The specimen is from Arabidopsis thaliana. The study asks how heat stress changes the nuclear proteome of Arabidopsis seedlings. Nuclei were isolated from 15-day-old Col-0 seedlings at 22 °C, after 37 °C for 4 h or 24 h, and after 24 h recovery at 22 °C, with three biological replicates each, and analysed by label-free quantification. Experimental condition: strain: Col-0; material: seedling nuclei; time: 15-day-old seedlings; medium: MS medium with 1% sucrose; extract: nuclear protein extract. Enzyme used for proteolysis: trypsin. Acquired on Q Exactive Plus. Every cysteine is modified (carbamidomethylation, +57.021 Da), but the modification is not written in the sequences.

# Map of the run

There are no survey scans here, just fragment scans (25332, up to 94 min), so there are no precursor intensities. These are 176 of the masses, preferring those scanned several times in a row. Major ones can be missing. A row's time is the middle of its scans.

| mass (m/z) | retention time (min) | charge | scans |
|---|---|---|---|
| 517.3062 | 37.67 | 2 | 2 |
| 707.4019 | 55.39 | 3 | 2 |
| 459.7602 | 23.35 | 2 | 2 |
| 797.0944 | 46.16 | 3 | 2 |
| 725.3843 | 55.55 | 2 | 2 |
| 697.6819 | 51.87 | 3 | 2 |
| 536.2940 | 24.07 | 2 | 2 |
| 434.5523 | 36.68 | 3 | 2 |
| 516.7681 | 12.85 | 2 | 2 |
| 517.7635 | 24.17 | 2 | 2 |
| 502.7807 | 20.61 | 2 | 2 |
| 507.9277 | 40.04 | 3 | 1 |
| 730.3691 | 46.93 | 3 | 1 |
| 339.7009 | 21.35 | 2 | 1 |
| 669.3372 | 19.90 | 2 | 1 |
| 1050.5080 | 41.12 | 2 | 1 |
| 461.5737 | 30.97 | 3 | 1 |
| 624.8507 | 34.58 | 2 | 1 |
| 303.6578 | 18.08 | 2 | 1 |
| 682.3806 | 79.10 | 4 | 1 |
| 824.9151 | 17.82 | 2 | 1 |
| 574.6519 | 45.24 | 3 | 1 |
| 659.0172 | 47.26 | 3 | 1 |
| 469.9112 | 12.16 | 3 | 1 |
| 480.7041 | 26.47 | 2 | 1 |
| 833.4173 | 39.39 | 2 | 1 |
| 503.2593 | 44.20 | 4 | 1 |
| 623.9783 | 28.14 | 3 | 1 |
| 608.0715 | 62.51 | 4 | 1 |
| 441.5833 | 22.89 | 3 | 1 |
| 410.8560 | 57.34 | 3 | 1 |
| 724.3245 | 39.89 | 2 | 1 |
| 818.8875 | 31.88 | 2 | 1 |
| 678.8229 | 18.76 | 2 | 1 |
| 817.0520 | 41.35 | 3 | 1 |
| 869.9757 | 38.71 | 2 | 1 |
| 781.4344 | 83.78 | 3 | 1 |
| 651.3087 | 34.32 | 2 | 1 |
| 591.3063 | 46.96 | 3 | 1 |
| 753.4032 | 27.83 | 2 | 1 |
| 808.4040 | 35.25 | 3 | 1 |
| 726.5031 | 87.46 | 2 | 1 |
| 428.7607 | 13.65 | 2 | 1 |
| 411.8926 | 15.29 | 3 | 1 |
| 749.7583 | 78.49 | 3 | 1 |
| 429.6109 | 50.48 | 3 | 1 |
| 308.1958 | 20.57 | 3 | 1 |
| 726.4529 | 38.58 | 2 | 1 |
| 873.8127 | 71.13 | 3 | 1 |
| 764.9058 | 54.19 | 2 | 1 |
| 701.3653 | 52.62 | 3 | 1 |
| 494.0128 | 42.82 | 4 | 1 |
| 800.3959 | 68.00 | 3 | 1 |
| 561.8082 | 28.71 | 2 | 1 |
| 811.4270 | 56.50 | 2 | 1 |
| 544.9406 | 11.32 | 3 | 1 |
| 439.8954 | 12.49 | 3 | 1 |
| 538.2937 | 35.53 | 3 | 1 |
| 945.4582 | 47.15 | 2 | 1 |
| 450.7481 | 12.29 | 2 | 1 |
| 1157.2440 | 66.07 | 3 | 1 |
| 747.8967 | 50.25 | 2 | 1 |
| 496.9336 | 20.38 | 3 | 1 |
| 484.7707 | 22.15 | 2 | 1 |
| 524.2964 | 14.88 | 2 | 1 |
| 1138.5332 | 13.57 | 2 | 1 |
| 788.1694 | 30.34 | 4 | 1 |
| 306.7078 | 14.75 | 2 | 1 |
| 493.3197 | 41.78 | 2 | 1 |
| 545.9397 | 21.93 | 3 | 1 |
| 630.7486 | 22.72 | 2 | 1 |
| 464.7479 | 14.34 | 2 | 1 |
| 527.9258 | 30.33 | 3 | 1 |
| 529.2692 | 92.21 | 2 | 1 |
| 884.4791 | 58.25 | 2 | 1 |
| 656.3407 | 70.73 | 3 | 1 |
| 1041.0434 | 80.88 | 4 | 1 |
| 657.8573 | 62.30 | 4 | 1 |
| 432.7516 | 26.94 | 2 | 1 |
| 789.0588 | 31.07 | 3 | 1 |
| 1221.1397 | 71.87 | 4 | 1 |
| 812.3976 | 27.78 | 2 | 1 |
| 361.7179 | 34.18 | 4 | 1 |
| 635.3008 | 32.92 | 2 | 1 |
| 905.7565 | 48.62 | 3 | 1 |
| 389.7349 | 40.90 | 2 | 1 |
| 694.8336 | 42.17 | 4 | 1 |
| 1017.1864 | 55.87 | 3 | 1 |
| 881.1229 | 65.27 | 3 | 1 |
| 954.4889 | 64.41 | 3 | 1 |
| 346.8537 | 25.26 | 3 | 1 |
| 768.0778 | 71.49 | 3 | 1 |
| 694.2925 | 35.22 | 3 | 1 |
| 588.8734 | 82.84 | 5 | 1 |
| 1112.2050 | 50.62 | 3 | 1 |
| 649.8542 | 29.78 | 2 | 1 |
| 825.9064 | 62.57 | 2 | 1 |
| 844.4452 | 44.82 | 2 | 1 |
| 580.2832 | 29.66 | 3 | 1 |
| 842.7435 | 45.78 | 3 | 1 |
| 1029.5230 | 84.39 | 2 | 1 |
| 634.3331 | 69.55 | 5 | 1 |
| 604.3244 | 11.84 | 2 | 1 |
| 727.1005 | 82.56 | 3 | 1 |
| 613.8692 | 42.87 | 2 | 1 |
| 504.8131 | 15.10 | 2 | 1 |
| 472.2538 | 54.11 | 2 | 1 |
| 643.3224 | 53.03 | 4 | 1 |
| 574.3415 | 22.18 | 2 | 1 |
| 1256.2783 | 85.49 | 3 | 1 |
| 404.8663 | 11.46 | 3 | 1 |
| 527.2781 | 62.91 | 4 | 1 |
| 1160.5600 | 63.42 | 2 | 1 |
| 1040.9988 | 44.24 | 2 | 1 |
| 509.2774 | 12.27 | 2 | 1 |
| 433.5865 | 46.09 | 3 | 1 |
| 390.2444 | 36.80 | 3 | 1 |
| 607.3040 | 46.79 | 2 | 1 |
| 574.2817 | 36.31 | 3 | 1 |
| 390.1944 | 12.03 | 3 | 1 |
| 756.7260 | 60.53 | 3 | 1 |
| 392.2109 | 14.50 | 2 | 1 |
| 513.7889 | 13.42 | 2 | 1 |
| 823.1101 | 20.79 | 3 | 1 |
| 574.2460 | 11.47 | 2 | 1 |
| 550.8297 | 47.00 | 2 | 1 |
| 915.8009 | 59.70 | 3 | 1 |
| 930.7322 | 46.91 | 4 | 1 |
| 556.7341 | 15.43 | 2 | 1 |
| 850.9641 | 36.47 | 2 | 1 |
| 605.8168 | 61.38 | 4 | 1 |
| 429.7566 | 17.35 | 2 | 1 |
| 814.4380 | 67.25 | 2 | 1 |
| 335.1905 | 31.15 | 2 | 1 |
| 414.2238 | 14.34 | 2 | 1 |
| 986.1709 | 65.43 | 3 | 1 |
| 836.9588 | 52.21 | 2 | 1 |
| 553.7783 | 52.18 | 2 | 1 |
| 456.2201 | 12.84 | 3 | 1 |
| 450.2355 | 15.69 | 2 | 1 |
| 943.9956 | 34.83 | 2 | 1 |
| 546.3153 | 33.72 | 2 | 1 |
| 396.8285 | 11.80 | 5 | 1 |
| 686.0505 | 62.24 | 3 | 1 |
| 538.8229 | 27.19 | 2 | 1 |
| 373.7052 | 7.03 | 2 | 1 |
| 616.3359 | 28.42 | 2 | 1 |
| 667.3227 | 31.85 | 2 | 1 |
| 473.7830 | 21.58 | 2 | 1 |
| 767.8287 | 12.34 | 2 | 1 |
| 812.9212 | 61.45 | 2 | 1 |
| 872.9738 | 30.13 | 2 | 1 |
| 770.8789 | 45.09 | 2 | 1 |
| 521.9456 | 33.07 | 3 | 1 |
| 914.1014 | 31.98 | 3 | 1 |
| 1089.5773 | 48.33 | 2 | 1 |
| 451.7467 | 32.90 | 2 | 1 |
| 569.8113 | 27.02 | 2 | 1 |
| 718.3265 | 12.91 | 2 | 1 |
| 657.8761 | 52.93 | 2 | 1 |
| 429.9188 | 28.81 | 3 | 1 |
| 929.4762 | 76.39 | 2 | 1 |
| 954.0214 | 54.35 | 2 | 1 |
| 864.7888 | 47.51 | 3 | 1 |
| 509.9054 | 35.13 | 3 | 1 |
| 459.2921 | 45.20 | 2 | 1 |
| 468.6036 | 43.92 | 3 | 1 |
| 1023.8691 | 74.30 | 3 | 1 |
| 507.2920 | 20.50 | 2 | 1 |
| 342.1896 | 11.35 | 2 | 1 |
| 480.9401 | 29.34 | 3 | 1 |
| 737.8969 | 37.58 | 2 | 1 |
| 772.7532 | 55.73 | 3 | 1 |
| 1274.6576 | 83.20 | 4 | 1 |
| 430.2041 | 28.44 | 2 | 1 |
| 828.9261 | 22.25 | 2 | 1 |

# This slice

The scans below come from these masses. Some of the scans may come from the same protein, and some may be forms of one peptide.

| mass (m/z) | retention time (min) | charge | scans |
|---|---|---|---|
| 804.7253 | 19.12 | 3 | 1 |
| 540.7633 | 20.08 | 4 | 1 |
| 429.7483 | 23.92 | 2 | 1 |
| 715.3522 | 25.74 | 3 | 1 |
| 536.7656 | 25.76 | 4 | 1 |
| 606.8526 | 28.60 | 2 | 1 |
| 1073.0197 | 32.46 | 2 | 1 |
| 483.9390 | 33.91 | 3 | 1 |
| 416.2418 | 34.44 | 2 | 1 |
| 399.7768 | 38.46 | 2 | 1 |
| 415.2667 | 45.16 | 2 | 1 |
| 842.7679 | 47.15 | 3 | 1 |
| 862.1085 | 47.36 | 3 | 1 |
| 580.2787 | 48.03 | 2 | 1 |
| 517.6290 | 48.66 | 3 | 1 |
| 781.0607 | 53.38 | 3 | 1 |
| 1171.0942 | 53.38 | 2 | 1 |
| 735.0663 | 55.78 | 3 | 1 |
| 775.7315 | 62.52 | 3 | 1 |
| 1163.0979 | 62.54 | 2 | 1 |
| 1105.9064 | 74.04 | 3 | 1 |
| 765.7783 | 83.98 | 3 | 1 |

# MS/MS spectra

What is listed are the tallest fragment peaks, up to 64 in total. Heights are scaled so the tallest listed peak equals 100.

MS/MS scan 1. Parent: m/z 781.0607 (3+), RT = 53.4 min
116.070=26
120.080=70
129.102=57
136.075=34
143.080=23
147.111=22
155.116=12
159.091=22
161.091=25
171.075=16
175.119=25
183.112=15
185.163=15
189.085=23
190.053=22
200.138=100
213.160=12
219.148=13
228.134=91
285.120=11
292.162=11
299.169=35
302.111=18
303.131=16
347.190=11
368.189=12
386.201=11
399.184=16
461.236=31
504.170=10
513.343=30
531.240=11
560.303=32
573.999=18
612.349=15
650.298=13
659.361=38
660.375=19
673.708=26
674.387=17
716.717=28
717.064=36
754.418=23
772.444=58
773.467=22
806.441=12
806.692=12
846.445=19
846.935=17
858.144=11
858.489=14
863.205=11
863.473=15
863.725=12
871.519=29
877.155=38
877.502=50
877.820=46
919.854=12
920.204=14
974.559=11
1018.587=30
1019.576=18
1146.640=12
Peak annotations:
y1 +K 147.111
y3 +AE 347.190
y4 +N 461.236
y5 +V 560.303
y6 +V 659.361
y7 +I 772.444
y8 +V 871.519
y9 +F 1018.587
y11 +GA 1146.640
y16++ 846.445
b2 +NL 228.134
b3 +A 299.169
b4 +S 386.201
b6 +YT 650.298
y1-H2O 129.102
b4-H2O 368.189
a2 200.138
int. VI-CO 185.163
int. VI 213.160
int. PSVD 399.184
immonium F 120.080
immonium Y 136.075
Hits:
#1 NLASYTPSVDM(ox)GAFVIVVNAEK (near certain, 99%)

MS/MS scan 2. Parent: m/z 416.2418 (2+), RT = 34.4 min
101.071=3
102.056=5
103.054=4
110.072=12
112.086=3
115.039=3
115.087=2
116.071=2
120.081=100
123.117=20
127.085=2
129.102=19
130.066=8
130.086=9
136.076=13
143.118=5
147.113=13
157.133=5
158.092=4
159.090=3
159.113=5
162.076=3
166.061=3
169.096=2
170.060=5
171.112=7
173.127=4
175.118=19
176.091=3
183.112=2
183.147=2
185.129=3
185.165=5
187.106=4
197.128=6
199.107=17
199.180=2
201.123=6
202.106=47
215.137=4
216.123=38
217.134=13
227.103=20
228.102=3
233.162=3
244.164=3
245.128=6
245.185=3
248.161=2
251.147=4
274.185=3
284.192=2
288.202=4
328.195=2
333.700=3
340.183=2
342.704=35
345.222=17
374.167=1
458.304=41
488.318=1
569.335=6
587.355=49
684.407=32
Peak annotations:
y1 +R 175.118
y2 +L 288.202
y3 +G 345.222
y4 +L 458.304
y5 +E 587.355
y6 +P 684.407
y6++ 342.704
b2 +FP 245.128
b3 +E 374.167
y1-NH3 158.092
y3-NH3 328.195
y5-H2O 569.335
y6-H2O++ 333.700
a2 217.134
int. LG-CO 143.118
int. LG 171.112
int. PE-CO 199.107
int. PE 227.103
int. PEL 340.183
immonium E 102.056
immonium R-NH3 112.086
immonium F 120.081
Hits:
#1 FPELGLR (near certain, 99%)

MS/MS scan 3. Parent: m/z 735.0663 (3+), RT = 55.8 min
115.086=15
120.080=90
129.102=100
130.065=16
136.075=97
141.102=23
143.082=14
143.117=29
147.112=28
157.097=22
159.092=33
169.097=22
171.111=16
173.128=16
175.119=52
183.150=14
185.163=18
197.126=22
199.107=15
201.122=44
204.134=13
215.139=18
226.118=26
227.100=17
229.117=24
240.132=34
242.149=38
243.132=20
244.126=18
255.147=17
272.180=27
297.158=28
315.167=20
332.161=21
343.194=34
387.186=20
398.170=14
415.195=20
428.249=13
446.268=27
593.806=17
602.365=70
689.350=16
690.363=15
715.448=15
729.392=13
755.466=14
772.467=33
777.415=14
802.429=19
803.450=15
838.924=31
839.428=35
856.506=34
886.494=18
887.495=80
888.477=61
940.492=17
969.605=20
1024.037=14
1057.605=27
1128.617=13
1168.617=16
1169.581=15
Peak annotations:
y1 +R 175.119
y11++ 593.806
y15++ 838.924
y16++ +V 888.477
y19++ +SAI 1024.037
b2 +GV 157.097
b3 +S 244.126
b4 +A 315.167
b5 +I 428.249
y11-H2O 1168.617
y11-NH3 1169.581
b3-H2O 226.118
b4-H2O 297.158
a2 129.102
prec-NH3+++ 729.392
immonium Y 136.075
y15++ M+1 839.428
Hits:
#1 GVSAIVYVIDAADRDSVPISR (very likely, 90%)

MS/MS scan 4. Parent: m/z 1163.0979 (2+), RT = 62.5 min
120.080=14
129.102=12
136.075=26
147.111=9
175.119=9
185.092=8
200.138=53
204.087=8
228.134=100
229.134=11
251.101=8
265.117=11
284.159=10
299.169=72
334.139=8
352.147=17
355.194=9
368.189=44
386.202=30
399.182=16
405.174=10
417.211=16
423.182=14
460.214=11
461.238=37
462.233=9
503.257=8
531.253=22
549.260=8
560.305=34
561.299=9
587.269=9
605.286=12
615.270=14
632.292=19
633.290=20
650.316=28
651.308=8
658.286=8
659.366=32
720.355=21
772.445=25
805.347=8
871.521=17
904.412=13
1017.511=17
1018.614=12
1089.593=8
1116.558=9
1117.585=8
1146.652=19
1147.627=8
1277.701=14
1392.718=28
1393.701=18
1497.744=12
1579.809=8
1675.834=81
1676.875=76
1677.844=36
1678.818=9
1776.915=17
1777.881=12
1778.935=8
Relative to scan 1, the neutral mass is about 15.98 Da lighter. The peaks in common include that scan's b4, y1, y4, y5, y6, y7, y8 and y11.
Peak annotations:
y1 +K 147.111
y4 +NAE 461.238
y5 +V 560.305
y6 +V 659.366
y7 +I 772.445
y8 +V 871.521
y11 +GAF 1146.652
y12 +M 1277.701
y13 +D 1392.718
y17 1776.915
b2 +NL 228.134
b3 +A 299.169
b4 +S 386.202
b5 +Y 549.260
b6 +T 650.316
y1-H2O 129.102
b4-H2O 368.189
b5-H2O 531.253
b6-H2O 632.292
b6-NH3 633.290
a2 200.138
int. PS 185.092
int. SY 251.101
int. YT 265.117
int. PSV 284.159
int. SYT-H2O 334.139
int. SYT 352.147
immonium F 120.080
immonium Y 136.075
Hits:
#1 NLASYTPSVDMGAFVIVVNAEK (near certain, 99%)

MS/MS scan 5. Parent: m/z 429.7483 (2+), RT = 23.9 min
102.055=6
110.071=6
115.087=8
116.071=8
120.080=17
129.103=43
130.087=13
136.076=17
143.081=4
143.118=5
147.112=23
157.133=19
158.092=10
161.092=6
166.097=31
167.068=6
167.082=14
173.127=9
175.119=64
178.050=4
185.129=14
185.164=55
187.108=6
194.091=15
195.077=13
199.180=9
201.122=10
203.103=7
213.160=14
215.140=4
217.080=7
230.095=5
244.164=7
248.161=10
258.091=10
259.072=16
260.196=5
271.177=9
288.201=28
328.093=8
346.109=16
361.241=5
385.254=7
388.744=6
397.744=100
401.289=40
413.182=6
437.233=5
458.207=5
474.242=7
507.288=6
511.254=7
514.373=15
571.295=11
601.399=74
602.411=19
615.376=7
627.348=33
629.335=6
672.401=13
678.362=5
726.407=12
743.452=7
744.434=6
Peak annotations:
y1 +R 175.119
y2 +I 288.201
y3 +L 401.289
y4 +I 514.373
b4 458.207
b5 +L 571.295
y1-NH3 158.092
y2-NH3 271.177
b2-H2O 167.082
Hits:
#1 SPCILIR (near certain, 98%)

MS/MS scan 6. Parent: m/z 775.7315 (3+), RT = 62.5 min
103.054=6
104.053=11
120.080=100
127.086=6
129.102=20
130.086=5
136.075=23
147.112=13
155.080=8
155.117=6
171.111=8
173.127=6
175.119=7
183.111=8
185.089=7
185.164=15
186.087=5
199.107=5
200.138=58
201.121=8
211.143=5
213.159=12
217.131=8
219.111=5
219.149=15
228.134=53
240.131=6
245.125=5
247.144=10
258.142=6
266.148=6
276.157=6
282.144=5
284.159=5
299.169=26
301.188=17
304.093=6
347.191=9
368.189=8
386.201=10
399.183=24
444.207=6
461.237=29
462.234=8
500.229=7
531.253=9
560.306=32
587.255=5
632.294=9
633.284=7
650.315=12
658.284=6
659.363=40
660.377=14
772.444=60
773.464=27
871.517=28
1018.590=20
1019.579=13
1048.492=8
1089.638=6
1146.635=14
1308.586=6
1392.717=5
The same neutral mass as scan 4, in a different charge state and at about the same time. Shared peaks include scan 4's y1, y4, y5, y6, y7, y8, y11 and y13.
Peak annotations:
y1 +K 147.112
y2 +E 276.157
y3 +A 347.191
y4 +N 461.237
y5 +V 560.306
y6 +V 659.363
y7 +I 772.444
y8 +V 871.517
y9 +F 1018.590
y10 +A 1089.638
y11 +G 1146.635
y13 +DM 1392.717
b2 +NL 228.134
b3 +A 299.169
b4 +S 386.201
b6 +YT 650.315
b10 1048.492
y1-H2O 129.102
y1-NH3 130.086
y2-H2O 258.142
y4-NH3 444.207
b3-NH3 282.144
b4-H2O 368.189
b5-H2O 531.253
b6-H2O 632.294
b6-NH3 633.284
a2 200.138
int. TP-CO 171.111
int. VI-CO 185.164
int. NA 186.087
int. TP 199.107
int. VI 213.159
int. AF 219.111
int. FV-CO 219.149
int. FV 247.144
int. PSV-H2O 266.148
int. PSV 284.159
int. DMG 304.093
int. PSVD 399.183
immonium M 104.053
immonium F 120.080
immonium Y 136.075
Hits:
#1 NLASYTPSVDMGAFVIVVNAEK (near certain, 99%)

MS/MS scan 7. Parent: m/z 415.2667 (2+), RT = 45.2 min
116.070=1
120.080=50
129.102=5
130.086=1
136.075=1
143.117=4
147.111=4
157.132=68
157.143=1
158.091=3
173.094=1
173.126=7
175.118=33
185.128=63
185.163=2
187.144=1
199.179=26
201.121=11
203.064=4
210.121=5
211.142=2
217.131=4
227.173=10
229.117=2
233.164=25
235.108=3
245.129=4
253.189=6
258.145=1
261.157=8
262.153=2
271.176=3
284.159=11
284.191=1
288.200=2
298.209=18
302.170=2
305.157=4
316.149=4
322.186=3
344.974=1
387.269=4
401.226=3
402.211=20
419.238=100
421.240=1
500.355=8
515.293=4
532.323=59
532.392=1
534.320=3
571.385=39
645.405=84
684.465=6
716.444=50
Peak annotations:
y1 +R 175.118
y2 +F 322.186
y3 +P 419.238
y4 +L 532.323
y5 +I 645.405
y6 +A 716.444
b2 +LA 185.128
b3 +I 298.209
y1-NH3 158.091
y2-NH3 305.157
y3-H2O 401.226
y3-NH3 402.211
y4-NH3 515.293
a2 157.132
int. IL-CO 199.179
int. LP 211.142
int. PF-CO 217.131
int. IL 227.173
int. PF 245.129
immonium F 120.080
Hits:
#1 LAILPFR (near certain, 99%)

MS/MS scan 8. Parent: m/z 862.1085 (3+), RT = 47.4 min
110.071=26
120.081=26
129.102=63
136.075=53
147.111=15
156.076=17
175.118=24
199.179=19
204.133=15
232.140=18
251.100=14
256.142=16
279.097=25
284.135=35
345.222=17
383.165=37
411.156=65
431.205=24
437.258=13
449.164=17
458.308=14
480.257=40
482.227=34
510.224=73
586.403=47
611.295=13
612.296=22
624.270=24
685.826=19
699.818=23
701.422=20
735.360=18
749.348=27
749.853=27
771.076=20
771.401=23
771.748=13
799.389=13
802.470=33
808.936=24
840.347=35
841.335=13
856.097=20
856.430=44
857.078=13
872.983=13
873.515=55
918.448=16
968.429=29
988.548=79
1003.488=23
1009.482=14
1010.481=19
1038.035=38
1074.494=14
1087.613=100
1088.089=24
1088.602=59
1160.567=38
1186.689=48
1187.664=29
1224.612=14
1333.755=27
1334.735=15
Peak annotations:
y1 +R 175.118
y2 +G 232.140
y3 +L 345.222
y4 +I 458.308
y5 +K 586.403
y6 +D 701.422
y7 +T 802.470
y8 +A 873.515
y8++ 437.258
y9 +D 988.548
y10 +V 1087.613
y11 +V 1186.689
y12 +F 1333.755
y14++ +PW 808.936
y15++ +K 872.983
y18++ +NTD 1038.035
y20+++ +HV 771.076
b4 411.156
b5 +V 510.224
b6 +N 624.270
b8 +TD 840.347
b9 +K 968.429
b12++ +PWF 699.818
b13++ +V 749.348
a4 383.165
prec-H2O+++ 856.097
prec-NH3+++ 856.430
int. PW-CO 256.142
int. PW 284.135
int. PWF 431.205
immonium H 110.071
immonium F 120.081
b13++ M+1 749.853
Hits:
#1 ASDHVNTDKPWFVVDATDKILGR (near certain, 99%)

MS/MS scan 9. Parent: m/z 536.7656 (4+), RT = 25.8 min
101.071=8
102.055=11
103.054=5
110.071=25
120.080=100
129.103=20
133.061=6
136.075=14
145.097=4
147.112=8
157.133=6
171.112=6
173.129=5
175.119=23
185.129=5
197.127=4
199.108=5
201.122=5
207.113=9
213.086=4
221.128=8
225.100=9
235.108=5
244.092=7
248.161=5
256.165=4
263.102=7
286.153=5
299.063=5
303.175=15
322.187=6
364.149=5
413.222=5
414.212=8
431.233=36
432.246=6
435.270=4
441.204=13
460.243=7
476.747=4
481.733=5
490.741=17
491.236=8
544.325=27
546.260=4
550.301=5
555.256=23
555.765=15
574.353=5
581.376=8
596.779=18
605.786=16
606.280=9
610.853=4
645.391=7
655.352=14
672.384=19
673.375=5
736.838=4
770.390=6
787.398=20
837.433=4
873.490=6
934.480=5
Peak annotations:
y1 +R 175.119
y2 +Q 303.175
y3 +Q 431.233
y4 +L 544.325
y5 +Q 672.384
y6 +D 787.398
y7 +F 934.480
b2 +HS 225.100
b9++ 441.204
b10++ +V 490.741
b11++ +E 555.256
b12++ +T 605.786
b14++ +FD 736.838
y2-NH3 286.153
y3-NH3 414.212
y5-NH3 655.352
y6-NH3 770.390
b10-H2O++ 481.733
b11-H2O++ 546.260
b12-H2O++ 596.779
int. TV-CO 173.129
int. TV 201.122
int. FD-CO 235.108
int. DQ 244.092
int. FD 263.102
int. TFD 364.149
immonium Q 101.071
immonium E 102.055
immonium H 110.071
immonium F 120.080
Hits:
#1 HSGRPGGMTVETFDQLQQR (near certain, 99%)

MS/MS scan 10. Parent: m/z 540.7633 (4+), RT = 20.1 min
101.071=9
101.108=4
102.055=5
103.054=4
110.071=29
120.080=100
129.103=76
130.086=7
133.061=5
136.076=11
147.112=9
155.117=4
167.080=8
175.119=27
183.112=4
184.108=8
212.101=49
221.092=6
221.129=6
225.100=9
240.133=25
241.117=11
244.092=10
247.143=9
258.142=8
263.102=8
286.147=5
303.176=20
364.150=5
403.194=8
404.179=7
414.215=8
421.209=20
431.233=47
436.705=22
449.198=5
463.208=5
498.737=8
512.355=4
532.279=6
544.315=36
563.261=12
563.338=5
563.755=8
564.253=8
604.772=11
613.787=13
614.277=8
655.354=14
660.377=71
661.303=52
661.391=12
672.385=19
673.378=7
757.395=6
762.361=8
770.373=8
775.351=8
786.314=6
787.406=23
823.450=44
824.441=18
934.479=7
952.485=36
Relative to scan 9, this peptide measures about 15.99 Da heavier. Shared peaks include that scan's b2, y1, y2, y3, y4, y5, y6 and y7. Moved by the same mass, divided by the ion's charge: scan 9's b9++ to 449.198, b10++ to 498.737, b11++ to 563.261, b12++ to 613.787.
Peak annotations:
y1 +R 175.119
y2 +Q 303.176
y3 +Q 431.233
y4 +L 544.315
y5 +Q 672.385
y6 +D 787.406
y7 +F 934.479
b2 +HS 225.100
b9++ 449.198
b10++ +V 498.737
b11++ +E 563.261
b12++ +T 613.787
y2-NH3 286.147
y3-NH3 414.215
y5-NH3 655.354
y6-NH3 770.373
b12-H2O++ 604.772
int. PGG 212.101
int. TFD 364.150
immonium Q 101.071
immonium E 102.055
immonium H 110.071
immonium F 120.080
Hits:
#1 HSGRPGGM(ox)TVETFDQLQQR (near certain, 99%)

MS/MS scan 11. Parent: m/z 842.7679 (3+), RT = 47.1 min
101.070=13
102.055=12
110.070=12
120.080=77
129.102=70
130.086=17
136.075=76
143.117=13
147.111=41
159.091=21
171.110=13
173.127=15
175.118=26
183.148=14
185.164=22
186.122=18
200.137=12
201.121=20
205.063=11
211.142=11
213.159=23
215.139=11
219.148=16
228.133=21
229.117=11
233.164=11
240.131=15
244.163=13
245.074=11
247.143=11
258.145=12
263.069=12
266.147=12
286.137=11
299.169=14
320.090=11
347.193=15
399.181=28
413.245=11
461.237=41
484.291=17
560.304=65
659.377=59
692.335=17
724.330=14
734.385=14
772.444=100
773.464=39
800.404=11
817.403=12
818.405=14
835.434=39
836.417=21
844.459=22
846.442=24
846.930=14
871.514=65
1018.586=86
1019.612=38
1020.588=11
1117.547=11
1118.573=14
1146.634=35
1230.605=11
Relative to scan 1, this peptide measures about 185.12 Da heavier. Recurring here: scan 1's y3, y4, y5, y7, y8, y9, y11 and y16++. Moved by the same mass: that scan's b2 to 413.245 (b4 here), b3 to 484.291 (b5 here), b6 to 835.434 (b8 here).
Peak annotations:
y1 +K 147.111
y3 +AE 347.193
y4 +N 461.237
y5 +V 560.304
y6 +V 659.377
y7 +I 772.444
y8 +V 871.514
y9 +F 1018.586
y11 +GA 1146.634
y16++ 846.442
b2 +GK 186.122
b4 +NL 413.245
b5 +A 484.291
b7 +SY 734.385
b8 +T 835.434
b11 +PSV 1118.573
y1-H2O 129.102
y1-NH3 130.086
y2-H2O 258.145
b8-NH3 818.405
b22-NH3++ 1117.547
int. VI-CO 185.164
int. NL-CO 200.137
int. M(ox)G 205.063
int. VI 213.159
int. FV-CO 219.148
int. NL 228.133
int. FV 247.143
int. DM(ox) 263.069
int. TPS 286.137
int. NLA 299.169
int. DM(ox)G 320.090
immonium E 102.055
immonium F 120.080
immonium Y 136.075
Hits:
#1 GKNLASYTPSVDM(ox)GAFVIVVNAEK (near certain, 99%)

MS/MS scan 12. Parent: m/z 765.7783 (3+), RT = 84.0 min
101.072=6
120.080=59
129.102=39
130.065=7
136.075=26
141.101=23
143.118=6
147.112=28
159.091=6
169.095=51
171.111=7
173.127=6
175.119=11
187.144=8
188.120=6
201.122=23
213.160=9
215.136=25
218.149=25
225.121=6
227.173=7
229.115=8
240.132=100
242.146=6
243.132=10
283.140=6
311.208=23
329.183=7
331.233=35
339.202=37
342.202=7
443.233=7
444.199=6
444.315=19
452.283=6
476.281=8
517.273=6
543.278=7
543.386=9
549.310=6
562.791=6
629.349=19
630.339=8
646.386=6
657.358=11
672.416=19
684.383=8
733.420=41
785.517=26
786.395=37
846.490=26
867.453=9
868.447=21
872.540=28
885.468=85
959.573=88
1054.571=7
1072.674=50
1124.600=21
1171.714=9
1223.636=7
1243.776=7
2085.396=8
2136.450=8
Peak annotations:
y1 +K 147.112
y2 +A 218.149
y3 +L 331.233
y4 +I 444.315
y5 +V 543.386
y6 +E 672.416
y7 +L 785.517
y8 +S 872.540
y9 +S 959.573
y10 +L 1072.674
y11 +V 1171.714
b6 657.358
b6++ 329.183
b7 +E 786.395
b8 +V 885.468
b8++ 443.233
b11 +PAA 1124.600
b11++ 562.791
y1-H2O 129.102
y2-NH3 201.122
b8-H2O 867.453
b8-NH3 868.447
int. PA-CO 141.101
int. AV-CO 143.118
int. PA 169.095
int. AV 171.111
int. LV 213.160
int. LE-CO 215.136
int. LE-H2O 225.121
int. IL 227.173
int. PAA 240.132
int. LE 243.132
int. VPAA 339.202
int. LVE 342.202
int. PAAVL 452.283
Hits:
#1 NSKDLVEVPAAVLSSLEVILAK (near certain, 99%)
Apparently also in the isolation window: GASDIVLTEPGLSVIISAVLTSR [z=3] - y1 175.119, y4 476.281, b6 543.278, y6 646.386, y7 733.420

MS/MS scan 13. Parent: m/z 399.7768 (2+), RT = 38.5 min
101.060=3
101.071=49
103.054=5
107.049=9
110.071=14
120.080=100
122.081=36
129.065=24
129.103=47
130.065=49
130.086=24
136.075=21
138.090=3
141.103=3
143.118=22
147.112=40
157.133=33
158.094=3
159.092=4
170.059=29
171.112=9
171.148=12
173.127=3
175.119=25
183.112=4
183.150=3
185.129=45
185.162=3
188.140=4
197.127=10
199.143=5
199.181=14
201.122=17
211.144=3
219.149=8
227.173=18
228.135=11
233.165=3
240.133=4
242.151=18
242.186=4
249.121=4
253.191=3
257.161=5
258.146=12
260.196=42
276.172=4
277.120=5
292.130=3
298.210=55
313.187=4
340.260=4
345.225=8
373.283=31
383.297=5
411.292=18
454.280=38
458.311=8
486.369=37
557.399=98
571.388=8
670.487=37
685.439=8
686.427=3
Peak annotations:
y1 +K 147.112
y2 +L 260.196
y3 +L 373.283
y4 +I 486.369
y5 +A 557.399
y6 +I 670.487
b2 +GA 129.065
b3 +I 242.151
b4 +A 313.187
y1-H2O 129.103
y1-NH3 130.086
y2-H2O 242.186
a2 101.071
int. IAI 298.210
int. ILL 340.260
Hits:
#1 GAIAILLK (very likely, 95%)

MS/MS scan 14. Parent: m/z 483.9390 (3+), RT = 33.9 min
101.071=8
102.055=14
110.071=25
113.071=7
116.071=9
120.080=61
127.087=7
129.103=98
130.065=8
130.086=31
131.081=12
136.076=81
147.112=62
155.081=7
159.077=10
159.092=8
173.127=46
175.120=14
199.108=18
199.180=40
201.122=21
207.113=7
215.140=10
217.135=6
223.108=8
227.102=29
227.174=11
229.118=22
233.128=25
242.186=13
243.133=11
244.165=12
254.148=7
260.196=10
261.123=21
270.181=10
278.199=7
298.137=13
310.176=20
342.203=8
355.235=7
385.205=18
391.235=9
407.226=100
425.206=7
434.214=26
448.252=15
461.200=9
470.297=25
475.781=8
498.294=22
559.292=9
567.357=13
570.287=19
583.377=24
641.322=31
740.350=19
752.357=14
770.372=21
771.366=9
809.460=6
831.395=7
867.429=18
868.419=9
Peak annotations:
y1 +K 147.112
y2 +Y 310.176
y3 +P 407.226
y4 +Y 570.287
y5 +A 641.322
y6 +E 770.372
y7 +P 867.429
y7++ 434.214
b2 +IK 242.186
b4 +VE 470.297
b5 +L 583.377
y1-H2O 129.103
y1-NH3 130.086
y6-H2O 752.357
y7-H2O++ 425.206
int. PEA 298.137
int. VEL 342.203
int. PEAY 461.200
immonium E 102.055
immonium Y 136.076
Hits:
#1 IKVELPEAYPYK (near certain, 99%)

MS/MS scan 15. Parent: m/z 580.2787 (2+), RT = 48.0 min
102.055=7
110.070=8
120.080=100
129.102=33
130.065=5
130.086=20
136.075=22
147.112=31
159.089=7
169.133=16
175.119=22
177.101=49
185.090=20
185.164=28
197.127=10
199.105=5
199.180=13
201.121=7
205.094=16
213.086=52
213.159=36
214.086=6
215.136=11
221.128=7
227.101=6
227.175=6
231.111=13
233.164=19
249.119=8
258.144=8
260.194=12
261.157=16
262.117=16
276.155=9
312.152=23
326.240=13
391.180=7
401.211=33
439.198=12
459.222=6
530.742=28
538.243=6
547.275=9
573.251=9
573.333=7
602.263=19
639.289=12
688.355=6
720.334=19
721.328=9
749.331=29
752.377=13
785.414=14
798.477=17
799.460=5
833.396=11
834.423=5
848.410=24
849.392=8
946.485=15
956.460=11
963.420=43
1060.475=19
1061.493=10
Peak annotations: nothing assigned
Hits: not identified

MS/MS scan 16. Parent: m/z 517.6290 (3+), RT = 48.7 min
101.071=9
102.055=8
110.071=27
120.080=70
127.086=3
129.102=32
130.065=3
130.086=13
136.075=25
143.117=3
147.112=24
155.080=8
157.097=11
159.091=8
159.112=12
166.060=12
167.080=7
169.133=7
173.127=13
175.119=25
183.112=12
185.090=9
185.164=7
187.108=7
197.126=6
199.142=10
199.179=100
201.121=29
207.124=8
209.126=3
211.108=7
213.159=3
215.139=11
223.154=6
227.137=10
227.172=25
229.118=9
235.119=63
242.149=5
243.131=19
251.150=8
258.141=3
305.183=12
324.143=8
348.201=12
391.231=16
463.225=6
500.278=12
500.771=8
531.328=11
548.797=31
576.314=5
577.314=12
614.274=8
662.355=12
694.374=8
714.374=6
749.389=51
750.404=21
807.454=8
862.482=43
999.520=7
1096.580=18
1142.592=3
Peak annotations:
y1 +R 175.119
y5 531.328
y6 +M 662.355
y7 +S 749.389
y8 +I 862.482
y9 +H 999.520
y9++ 500.278
y10 +P 1096.580
y10++ 548.797
b2 +LL 227.172
a2 199.179
int. GSL 258.141
int. PHI 348.201
int. EVPH 463.225
immonium E 102.055
immonium H 110.071
Hits:
#1 LLEVPHISMGSLVR (near certain, 99%)

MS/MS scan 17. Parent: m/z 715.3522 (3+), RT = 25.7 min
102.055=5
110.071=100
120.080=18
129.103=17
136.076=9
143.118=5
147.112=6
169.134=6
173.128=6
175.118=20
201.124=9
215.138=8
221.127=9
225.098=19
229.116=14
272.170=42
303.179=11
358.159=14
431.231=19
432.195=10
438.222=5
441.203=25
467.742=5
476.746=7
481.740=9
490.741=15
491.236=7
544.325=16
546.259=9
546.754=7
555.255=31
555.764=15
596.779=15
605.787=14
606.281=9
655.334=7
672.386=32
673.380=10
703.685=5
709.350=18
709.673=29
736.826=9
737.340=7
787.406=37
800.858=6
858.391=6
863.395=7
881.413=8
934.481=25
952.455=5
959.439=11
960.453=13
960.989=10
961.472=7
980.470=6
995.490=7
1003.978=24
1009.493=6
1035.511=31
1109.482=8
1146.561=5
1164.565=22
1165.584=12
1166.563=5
The same neutral mass as scan 9, in a different charge state and at about the same time. Shared peaks include that scan's b14++, y1, y2, y3, y4, y5, y6 and y7.
Peak annotations:
y1 +R 175.118
y2 +Q 303.179
y3 +Q 431.231
y4 +L 544.325
y5 +Q 672.386
y6 +D 787.406
y7 +F 934.481
y7++ 467.742
y8 +T 1035.511
y9 +E 1164.565
y18++ 1003.978
b2 +HS 225.098
b4 +GR 438.222
b9 881.413
b9++ 441.203
b10 +V 980.470
b10++ 490.741
b11++ +E 555.255
b12++ +T 605.787
b14++ +FD 736.826
b15++ +Q 800.858
y9-H2O 1146.561
y18-NH3++ 995.490
b9-H2O 863.395
b9-H2O++ 432.195
b10-H2O++ 481.740
b11-H2O++ 546.259
b11-NH3++ 546.754
b12-H2O++ 596.779
prec-H2O+++ 709.350
prec-NH3+++ 709.673
int. TV-CO 173.128
int. TV 201.124
int. VE 229.116
immonium E 102.055
immonium H 110.071
immonium F 120.080
Hits:
#1 HSGRPGGMTVETFDQLQQR (near certain, 99%)

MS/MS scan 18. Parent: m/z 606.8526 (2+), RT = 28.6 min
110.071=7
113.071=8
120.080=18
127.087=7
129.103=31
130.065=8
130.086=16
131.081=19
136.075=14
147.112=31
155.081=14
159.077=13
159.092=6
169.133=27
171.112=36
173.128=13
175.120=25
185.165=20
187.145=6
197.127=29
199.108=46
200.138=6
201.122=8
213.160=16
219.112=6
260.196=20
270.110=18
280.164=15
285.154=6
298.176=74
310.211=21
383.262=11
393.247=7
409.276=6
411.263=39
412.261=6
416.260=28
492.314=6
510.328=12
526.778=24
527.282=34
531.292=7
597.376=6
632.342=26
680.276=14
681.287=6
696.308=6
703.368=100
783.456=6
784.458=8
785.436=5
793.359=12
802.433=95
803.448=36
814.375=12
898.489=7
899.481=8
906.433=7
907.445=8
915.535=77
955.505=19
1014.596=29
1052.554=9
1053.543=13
Peak annotations:
y1 +R 175.120
y4 +VAA 416.260
y5 +D 531.292
y6 +T 632.342
y7 +A 703.368
y8 +V 802.433
y9 +L 915.535
y10 +V 1014.596
b2 +TP 199.108
b3 +V 298.176
b4 +L 411.263
b5 +V 510.328
y9-NH3 898.489
b3-H2O 280.164
b4-H2O 393.247
b5-H2O 492.314
a2 171.112
int. PV-CO 169.133
int. VL-CO 185.165
int. PV 197.127
int. VL 213.160
int. PVL 310.211
Hits:
#1 TPVLVATDVAAR (near certain, 99%)

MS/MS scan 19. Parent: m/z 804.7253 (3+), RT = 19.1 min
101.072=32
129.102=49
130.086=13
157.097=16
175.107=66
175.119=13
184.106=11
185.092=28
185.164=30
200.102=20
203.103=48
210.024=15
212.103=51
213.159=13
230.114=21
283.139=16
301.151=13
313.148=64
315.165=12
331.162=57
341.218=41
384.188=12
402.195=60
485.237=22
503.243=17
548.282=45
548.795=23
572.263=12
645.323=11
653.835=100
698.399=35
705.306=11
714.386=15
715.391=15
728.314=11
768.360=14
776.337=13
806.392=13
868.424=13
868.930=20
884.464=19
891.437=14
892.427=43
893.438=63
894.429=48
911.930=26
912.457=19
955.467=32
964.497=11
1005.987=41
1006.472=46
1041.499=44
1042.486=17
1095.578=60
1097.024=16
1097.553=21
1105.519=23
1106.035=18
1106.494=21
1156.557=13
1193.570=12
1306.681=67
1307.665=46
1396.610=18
Peak annotations: nothing assigned
Hits: no reliable match

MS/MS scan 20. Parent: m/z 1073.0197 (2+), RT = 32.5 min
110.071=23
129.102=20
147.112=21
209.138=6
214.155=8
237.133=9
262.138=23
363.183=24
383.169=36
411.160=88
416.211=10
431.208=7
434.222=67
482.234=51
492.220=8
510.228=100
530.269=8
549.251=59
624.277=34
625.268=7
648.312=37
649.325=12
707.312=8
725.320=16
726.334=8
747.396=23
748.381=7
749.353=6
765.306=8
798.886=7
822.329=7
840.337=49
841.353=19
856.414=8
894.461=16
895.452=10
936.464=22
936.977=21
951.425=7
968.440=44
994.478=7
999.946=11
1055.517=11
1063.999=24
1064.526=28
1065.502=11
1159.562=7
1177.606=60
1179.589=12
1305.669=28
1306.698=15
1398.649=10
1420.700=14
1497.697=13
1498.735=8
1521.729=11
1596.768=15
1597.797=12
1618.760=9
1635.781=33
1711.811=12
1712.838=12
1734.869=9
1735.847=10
Against scan 8, this peptide measures about 439.28 Da lighter. Recurring here: scan 8's b4, b5, b6, b8, b9 and b13++. Shifted by that mass: scan 8's y6 to 262.138 (y2 here), y7 to 363.183 (y3 here), y11 to 747.396 (y7 here), y12 to 894.461 (y8 here).
Peak annotations:
y1 +K 147.112
y2 +D 262.138
y3 +T 363.183
y4 +A 434.222
y5 +D 549.251
y6 +V 648.312
y7 +V 747.396
y8 +F 894.461
y10 +PW 1177.606
y11 +K 1305.669
y12 +D 1420.700
y13 +T 1521.729
y14 +N 1635.781
y15 +V 1734.869
y16++ +H 936.464
b4 411.160
b5 +V 510.228
b6 +N 624.277
b7 +T 725.320
b8 +D 840.337
b9 +K 968.440
b10 +P 1065.502
b12 +WF 1398.649
b13 +V 1497.697
b13++ 749.353
b14 +V 1596.768
b14++ 798.886
b15 +D 1711.811
b15++ 856.414
b18++ +ATD 999.946
y1-H2O 129.102
y4-H2O 416.211
y10-H2O 1159.562
y14-NH3 1618.760
b5-H2O 492.220
b7-H2O 707.312
b8-H2O 822.329
b9-NH3 951.425
a4 383.169
a5 482.234
prec-H2O++ 1063.999
int. HV-CO 209.138
int. HV 237.133
int. PWF 431.208
int. PWFV 530.269
immonium H 110.071
Hits:
#1 ASDHVNTDKPWFVVDATDK (near certain, 99%)

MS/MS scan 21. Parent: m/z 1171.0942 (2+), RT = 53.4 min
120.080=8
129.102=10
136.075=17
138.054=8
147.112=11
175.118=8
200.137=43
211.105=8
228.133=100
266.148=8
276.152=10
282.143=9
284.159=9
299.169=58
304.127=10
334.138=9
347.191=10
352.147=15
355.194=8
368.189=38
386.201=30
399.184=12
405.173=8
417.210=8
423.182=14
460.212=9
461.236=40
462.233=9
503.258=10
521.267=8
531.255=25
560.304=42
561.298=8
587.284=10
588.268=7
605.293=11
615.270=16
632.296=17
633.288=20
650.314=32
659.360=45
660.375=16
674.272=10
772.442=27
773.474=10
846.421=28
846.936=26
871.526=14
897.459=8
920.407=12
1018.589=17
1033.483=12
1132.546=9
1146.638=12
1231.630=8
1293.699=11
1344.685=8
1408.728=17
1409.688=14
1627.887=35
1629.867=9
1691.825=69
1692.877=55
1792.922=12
Same neutral mass as scan 1, at another charge and at about the same time. Recurring here: scan 1's y3, y4, y5, y6, y7, y8, y9 and y11.
Peak annotations:
y1 +K 147.112
y2 +E 276.152
y3 +A 347.191
y4 +N 461.236
y5 +V 560.304
y6 +V 659.360
y7 +I 772.442
y8 +V 871.526
y9 +F 1018.589
y11 +GA 1146.638
y12 +M(ox) 1293.699
y13 +D 1408.728
y16++ +PSV 846.421
y17 +T 1792.922
b2 +NL 228.133
b3 +A 299.169
b4 +S 386.201
b6 +YT 650.314
y1-H2O 129.102
b2-NH3 211.105
b3-NH3 282.143
b4-H2O 368.189
b5-H2O 531.255
b6-H2O 632.296
b6-NH3 633.288
a2 200.137
int. PSV-H2O 266.148
int. PSV 284.159
int. SYT-H2O 334.138
int. SYT 352.147
int. PSVD 399.184
immonium F 120.080
immonium Y 136.075
Hits:
#1 NLASYTPSVDM(ox)GAFVIVVNAEK (near certain, 99%)

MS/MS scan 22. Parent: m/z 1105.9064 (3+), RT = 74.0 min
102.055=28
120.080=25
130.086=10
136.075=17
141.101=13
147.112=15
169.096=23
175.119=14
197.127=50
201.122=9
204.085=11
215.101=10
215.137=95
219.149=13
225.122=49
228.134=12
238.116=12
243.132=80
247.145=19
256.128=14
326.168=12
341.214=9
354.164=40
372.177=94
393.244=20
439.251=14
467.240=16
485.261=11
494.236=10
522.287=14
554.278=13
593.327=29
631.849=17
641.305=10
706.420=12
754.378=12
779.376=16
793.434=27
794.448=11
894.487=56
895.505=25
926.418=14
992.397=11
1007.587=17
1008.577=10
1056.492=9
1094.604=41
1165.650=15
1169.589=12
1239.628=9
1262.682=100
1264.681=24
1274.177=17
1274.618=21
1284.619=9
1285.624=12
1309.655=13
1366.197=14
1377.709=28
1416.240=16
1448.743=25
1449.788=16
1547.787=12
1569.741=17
Peak annotations:
y1 +K 147.112
y3 +FV 393.244
y3++ 197.127
y4 +E 522.287
y5 +A 593.327
y6 +L 706.420
y7 +S 793.434
y8 +T 894.487
y9 +I 1007.587
y10 +S 1094.604
y11 +A 1165.650
y12 +P 1262.682
y12++ 631.849
y13 +D 1377.709
y14 +A 1448.743
y26++ 1416.240
b2 +EL 243.132
b3 +E 372.177
b4 +I 485.261
y1-NH3 130.086
b2-H2O 225.122
b3-H2O 354.164
b4-H2O 467.240
b5-H2O 554.278
a1 102.055
a2 215.137
int. PA-CO 141.101
int. PA 169.096
int. IS 201.122
int. DV 215.101
int. PAS-H2O 238.116
int. PAS 256.128
int. HQLD 494.236
immonium F 120.080
Hits:
#1 ELEISDQSLLFHQLDVADPASITSLAEFVK (near certain, 99%)

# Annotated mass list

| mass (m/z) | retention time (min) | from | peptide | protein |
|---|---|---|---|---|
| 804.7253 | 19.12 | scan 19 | unknown | - |
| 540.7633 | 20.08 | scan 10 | HSGRPGGM(ox)TVETFDQLQQR | RPL13 |
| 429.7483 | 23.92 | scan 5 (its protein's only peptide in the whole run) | SPCILIR | BIG4 (rests on one peptide) |
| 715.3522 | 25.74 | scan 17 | HSGRPGGMTVETFDQLQQR | RPL13 |
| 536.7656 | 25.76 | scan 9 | HSGRPGGMTVETFDQLQQR | RPL13 |
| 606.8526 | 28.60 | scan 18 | TPVLVATDVAAR | RH14 (or a close relative) |
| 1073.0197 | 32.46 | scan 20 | ASDHVNTDKPWFVVDATDK | RPL13 |
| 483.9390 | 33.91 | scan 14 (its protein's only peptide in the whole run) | IKVELPEAYPYK | UBC6 (rests on one peptide) |
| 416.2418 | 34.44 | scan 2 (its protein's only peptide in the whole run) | FPELGLR | FAD-OXR (or a close relative) (rests on one peptide) |
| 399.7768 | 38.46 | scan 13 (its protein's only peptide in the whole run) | GAIAILLK | GPI transamidase component Gpi16 subunit family protein (A0A384K908) (rests on one peptide) |
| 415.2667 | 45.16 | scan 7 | LAILPFR | LON2 |
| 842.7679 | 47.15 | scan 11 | GKNLASYTPSVDM(ox)GAFVIVVNAEK | RPL13 |
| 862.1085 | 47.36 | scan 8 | ASDHVNTDKPWFVVDATDKILGR | RPL13 |
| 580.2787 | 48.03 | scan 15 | unknown | - |
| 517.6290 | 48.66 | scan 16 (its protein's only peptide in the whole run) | LLEVPHISMGSLVR | At3g01820 (rests on one peptide) |
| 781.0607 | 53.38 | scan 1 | NLASYTPSVDM(ox)GAFVIVVNAEK | RPL13 |
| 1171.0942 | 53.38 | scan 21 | NLASYTPSVDM(ox)GAFVIVVNAEK | RPL13 |
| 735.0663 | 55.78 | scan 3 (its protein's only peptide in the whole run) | GVSAIVYVIDAADRDSVPISR | ARL8C (rests on one peptide) |
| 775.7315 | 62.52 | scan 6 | NLASYTPSVDMGAFVIVVNAEK | RPL13 |
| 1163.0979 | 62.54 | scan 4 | NLASYTPSVDMGAFVIVVNAEK | RPL13 |
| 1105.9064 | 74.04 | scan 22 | ELEISDQSLLFHQLDVADPASITSLAEFVK | SDR1 |
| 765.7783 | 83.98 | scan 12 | NSKDLVEVPAAVLSSLEVILAK | LON2 |

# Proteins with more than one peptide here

- Scans 1, 4, 6, 8, 9, 10, 11, 17, 20 and 21: 5 peptides of Large ribosomal subunit protein uL13c (RPL13, Q9SYL9). These scans cover residues 95-117, 128-151 and 167-185 of its 241 residues.
- Scans 7 and 12: 2 peptides of Lon protease homolog 2, peroxisomal (LON2, O64948). These scans cover residues 11-17 and 844-865 of its 888 residues.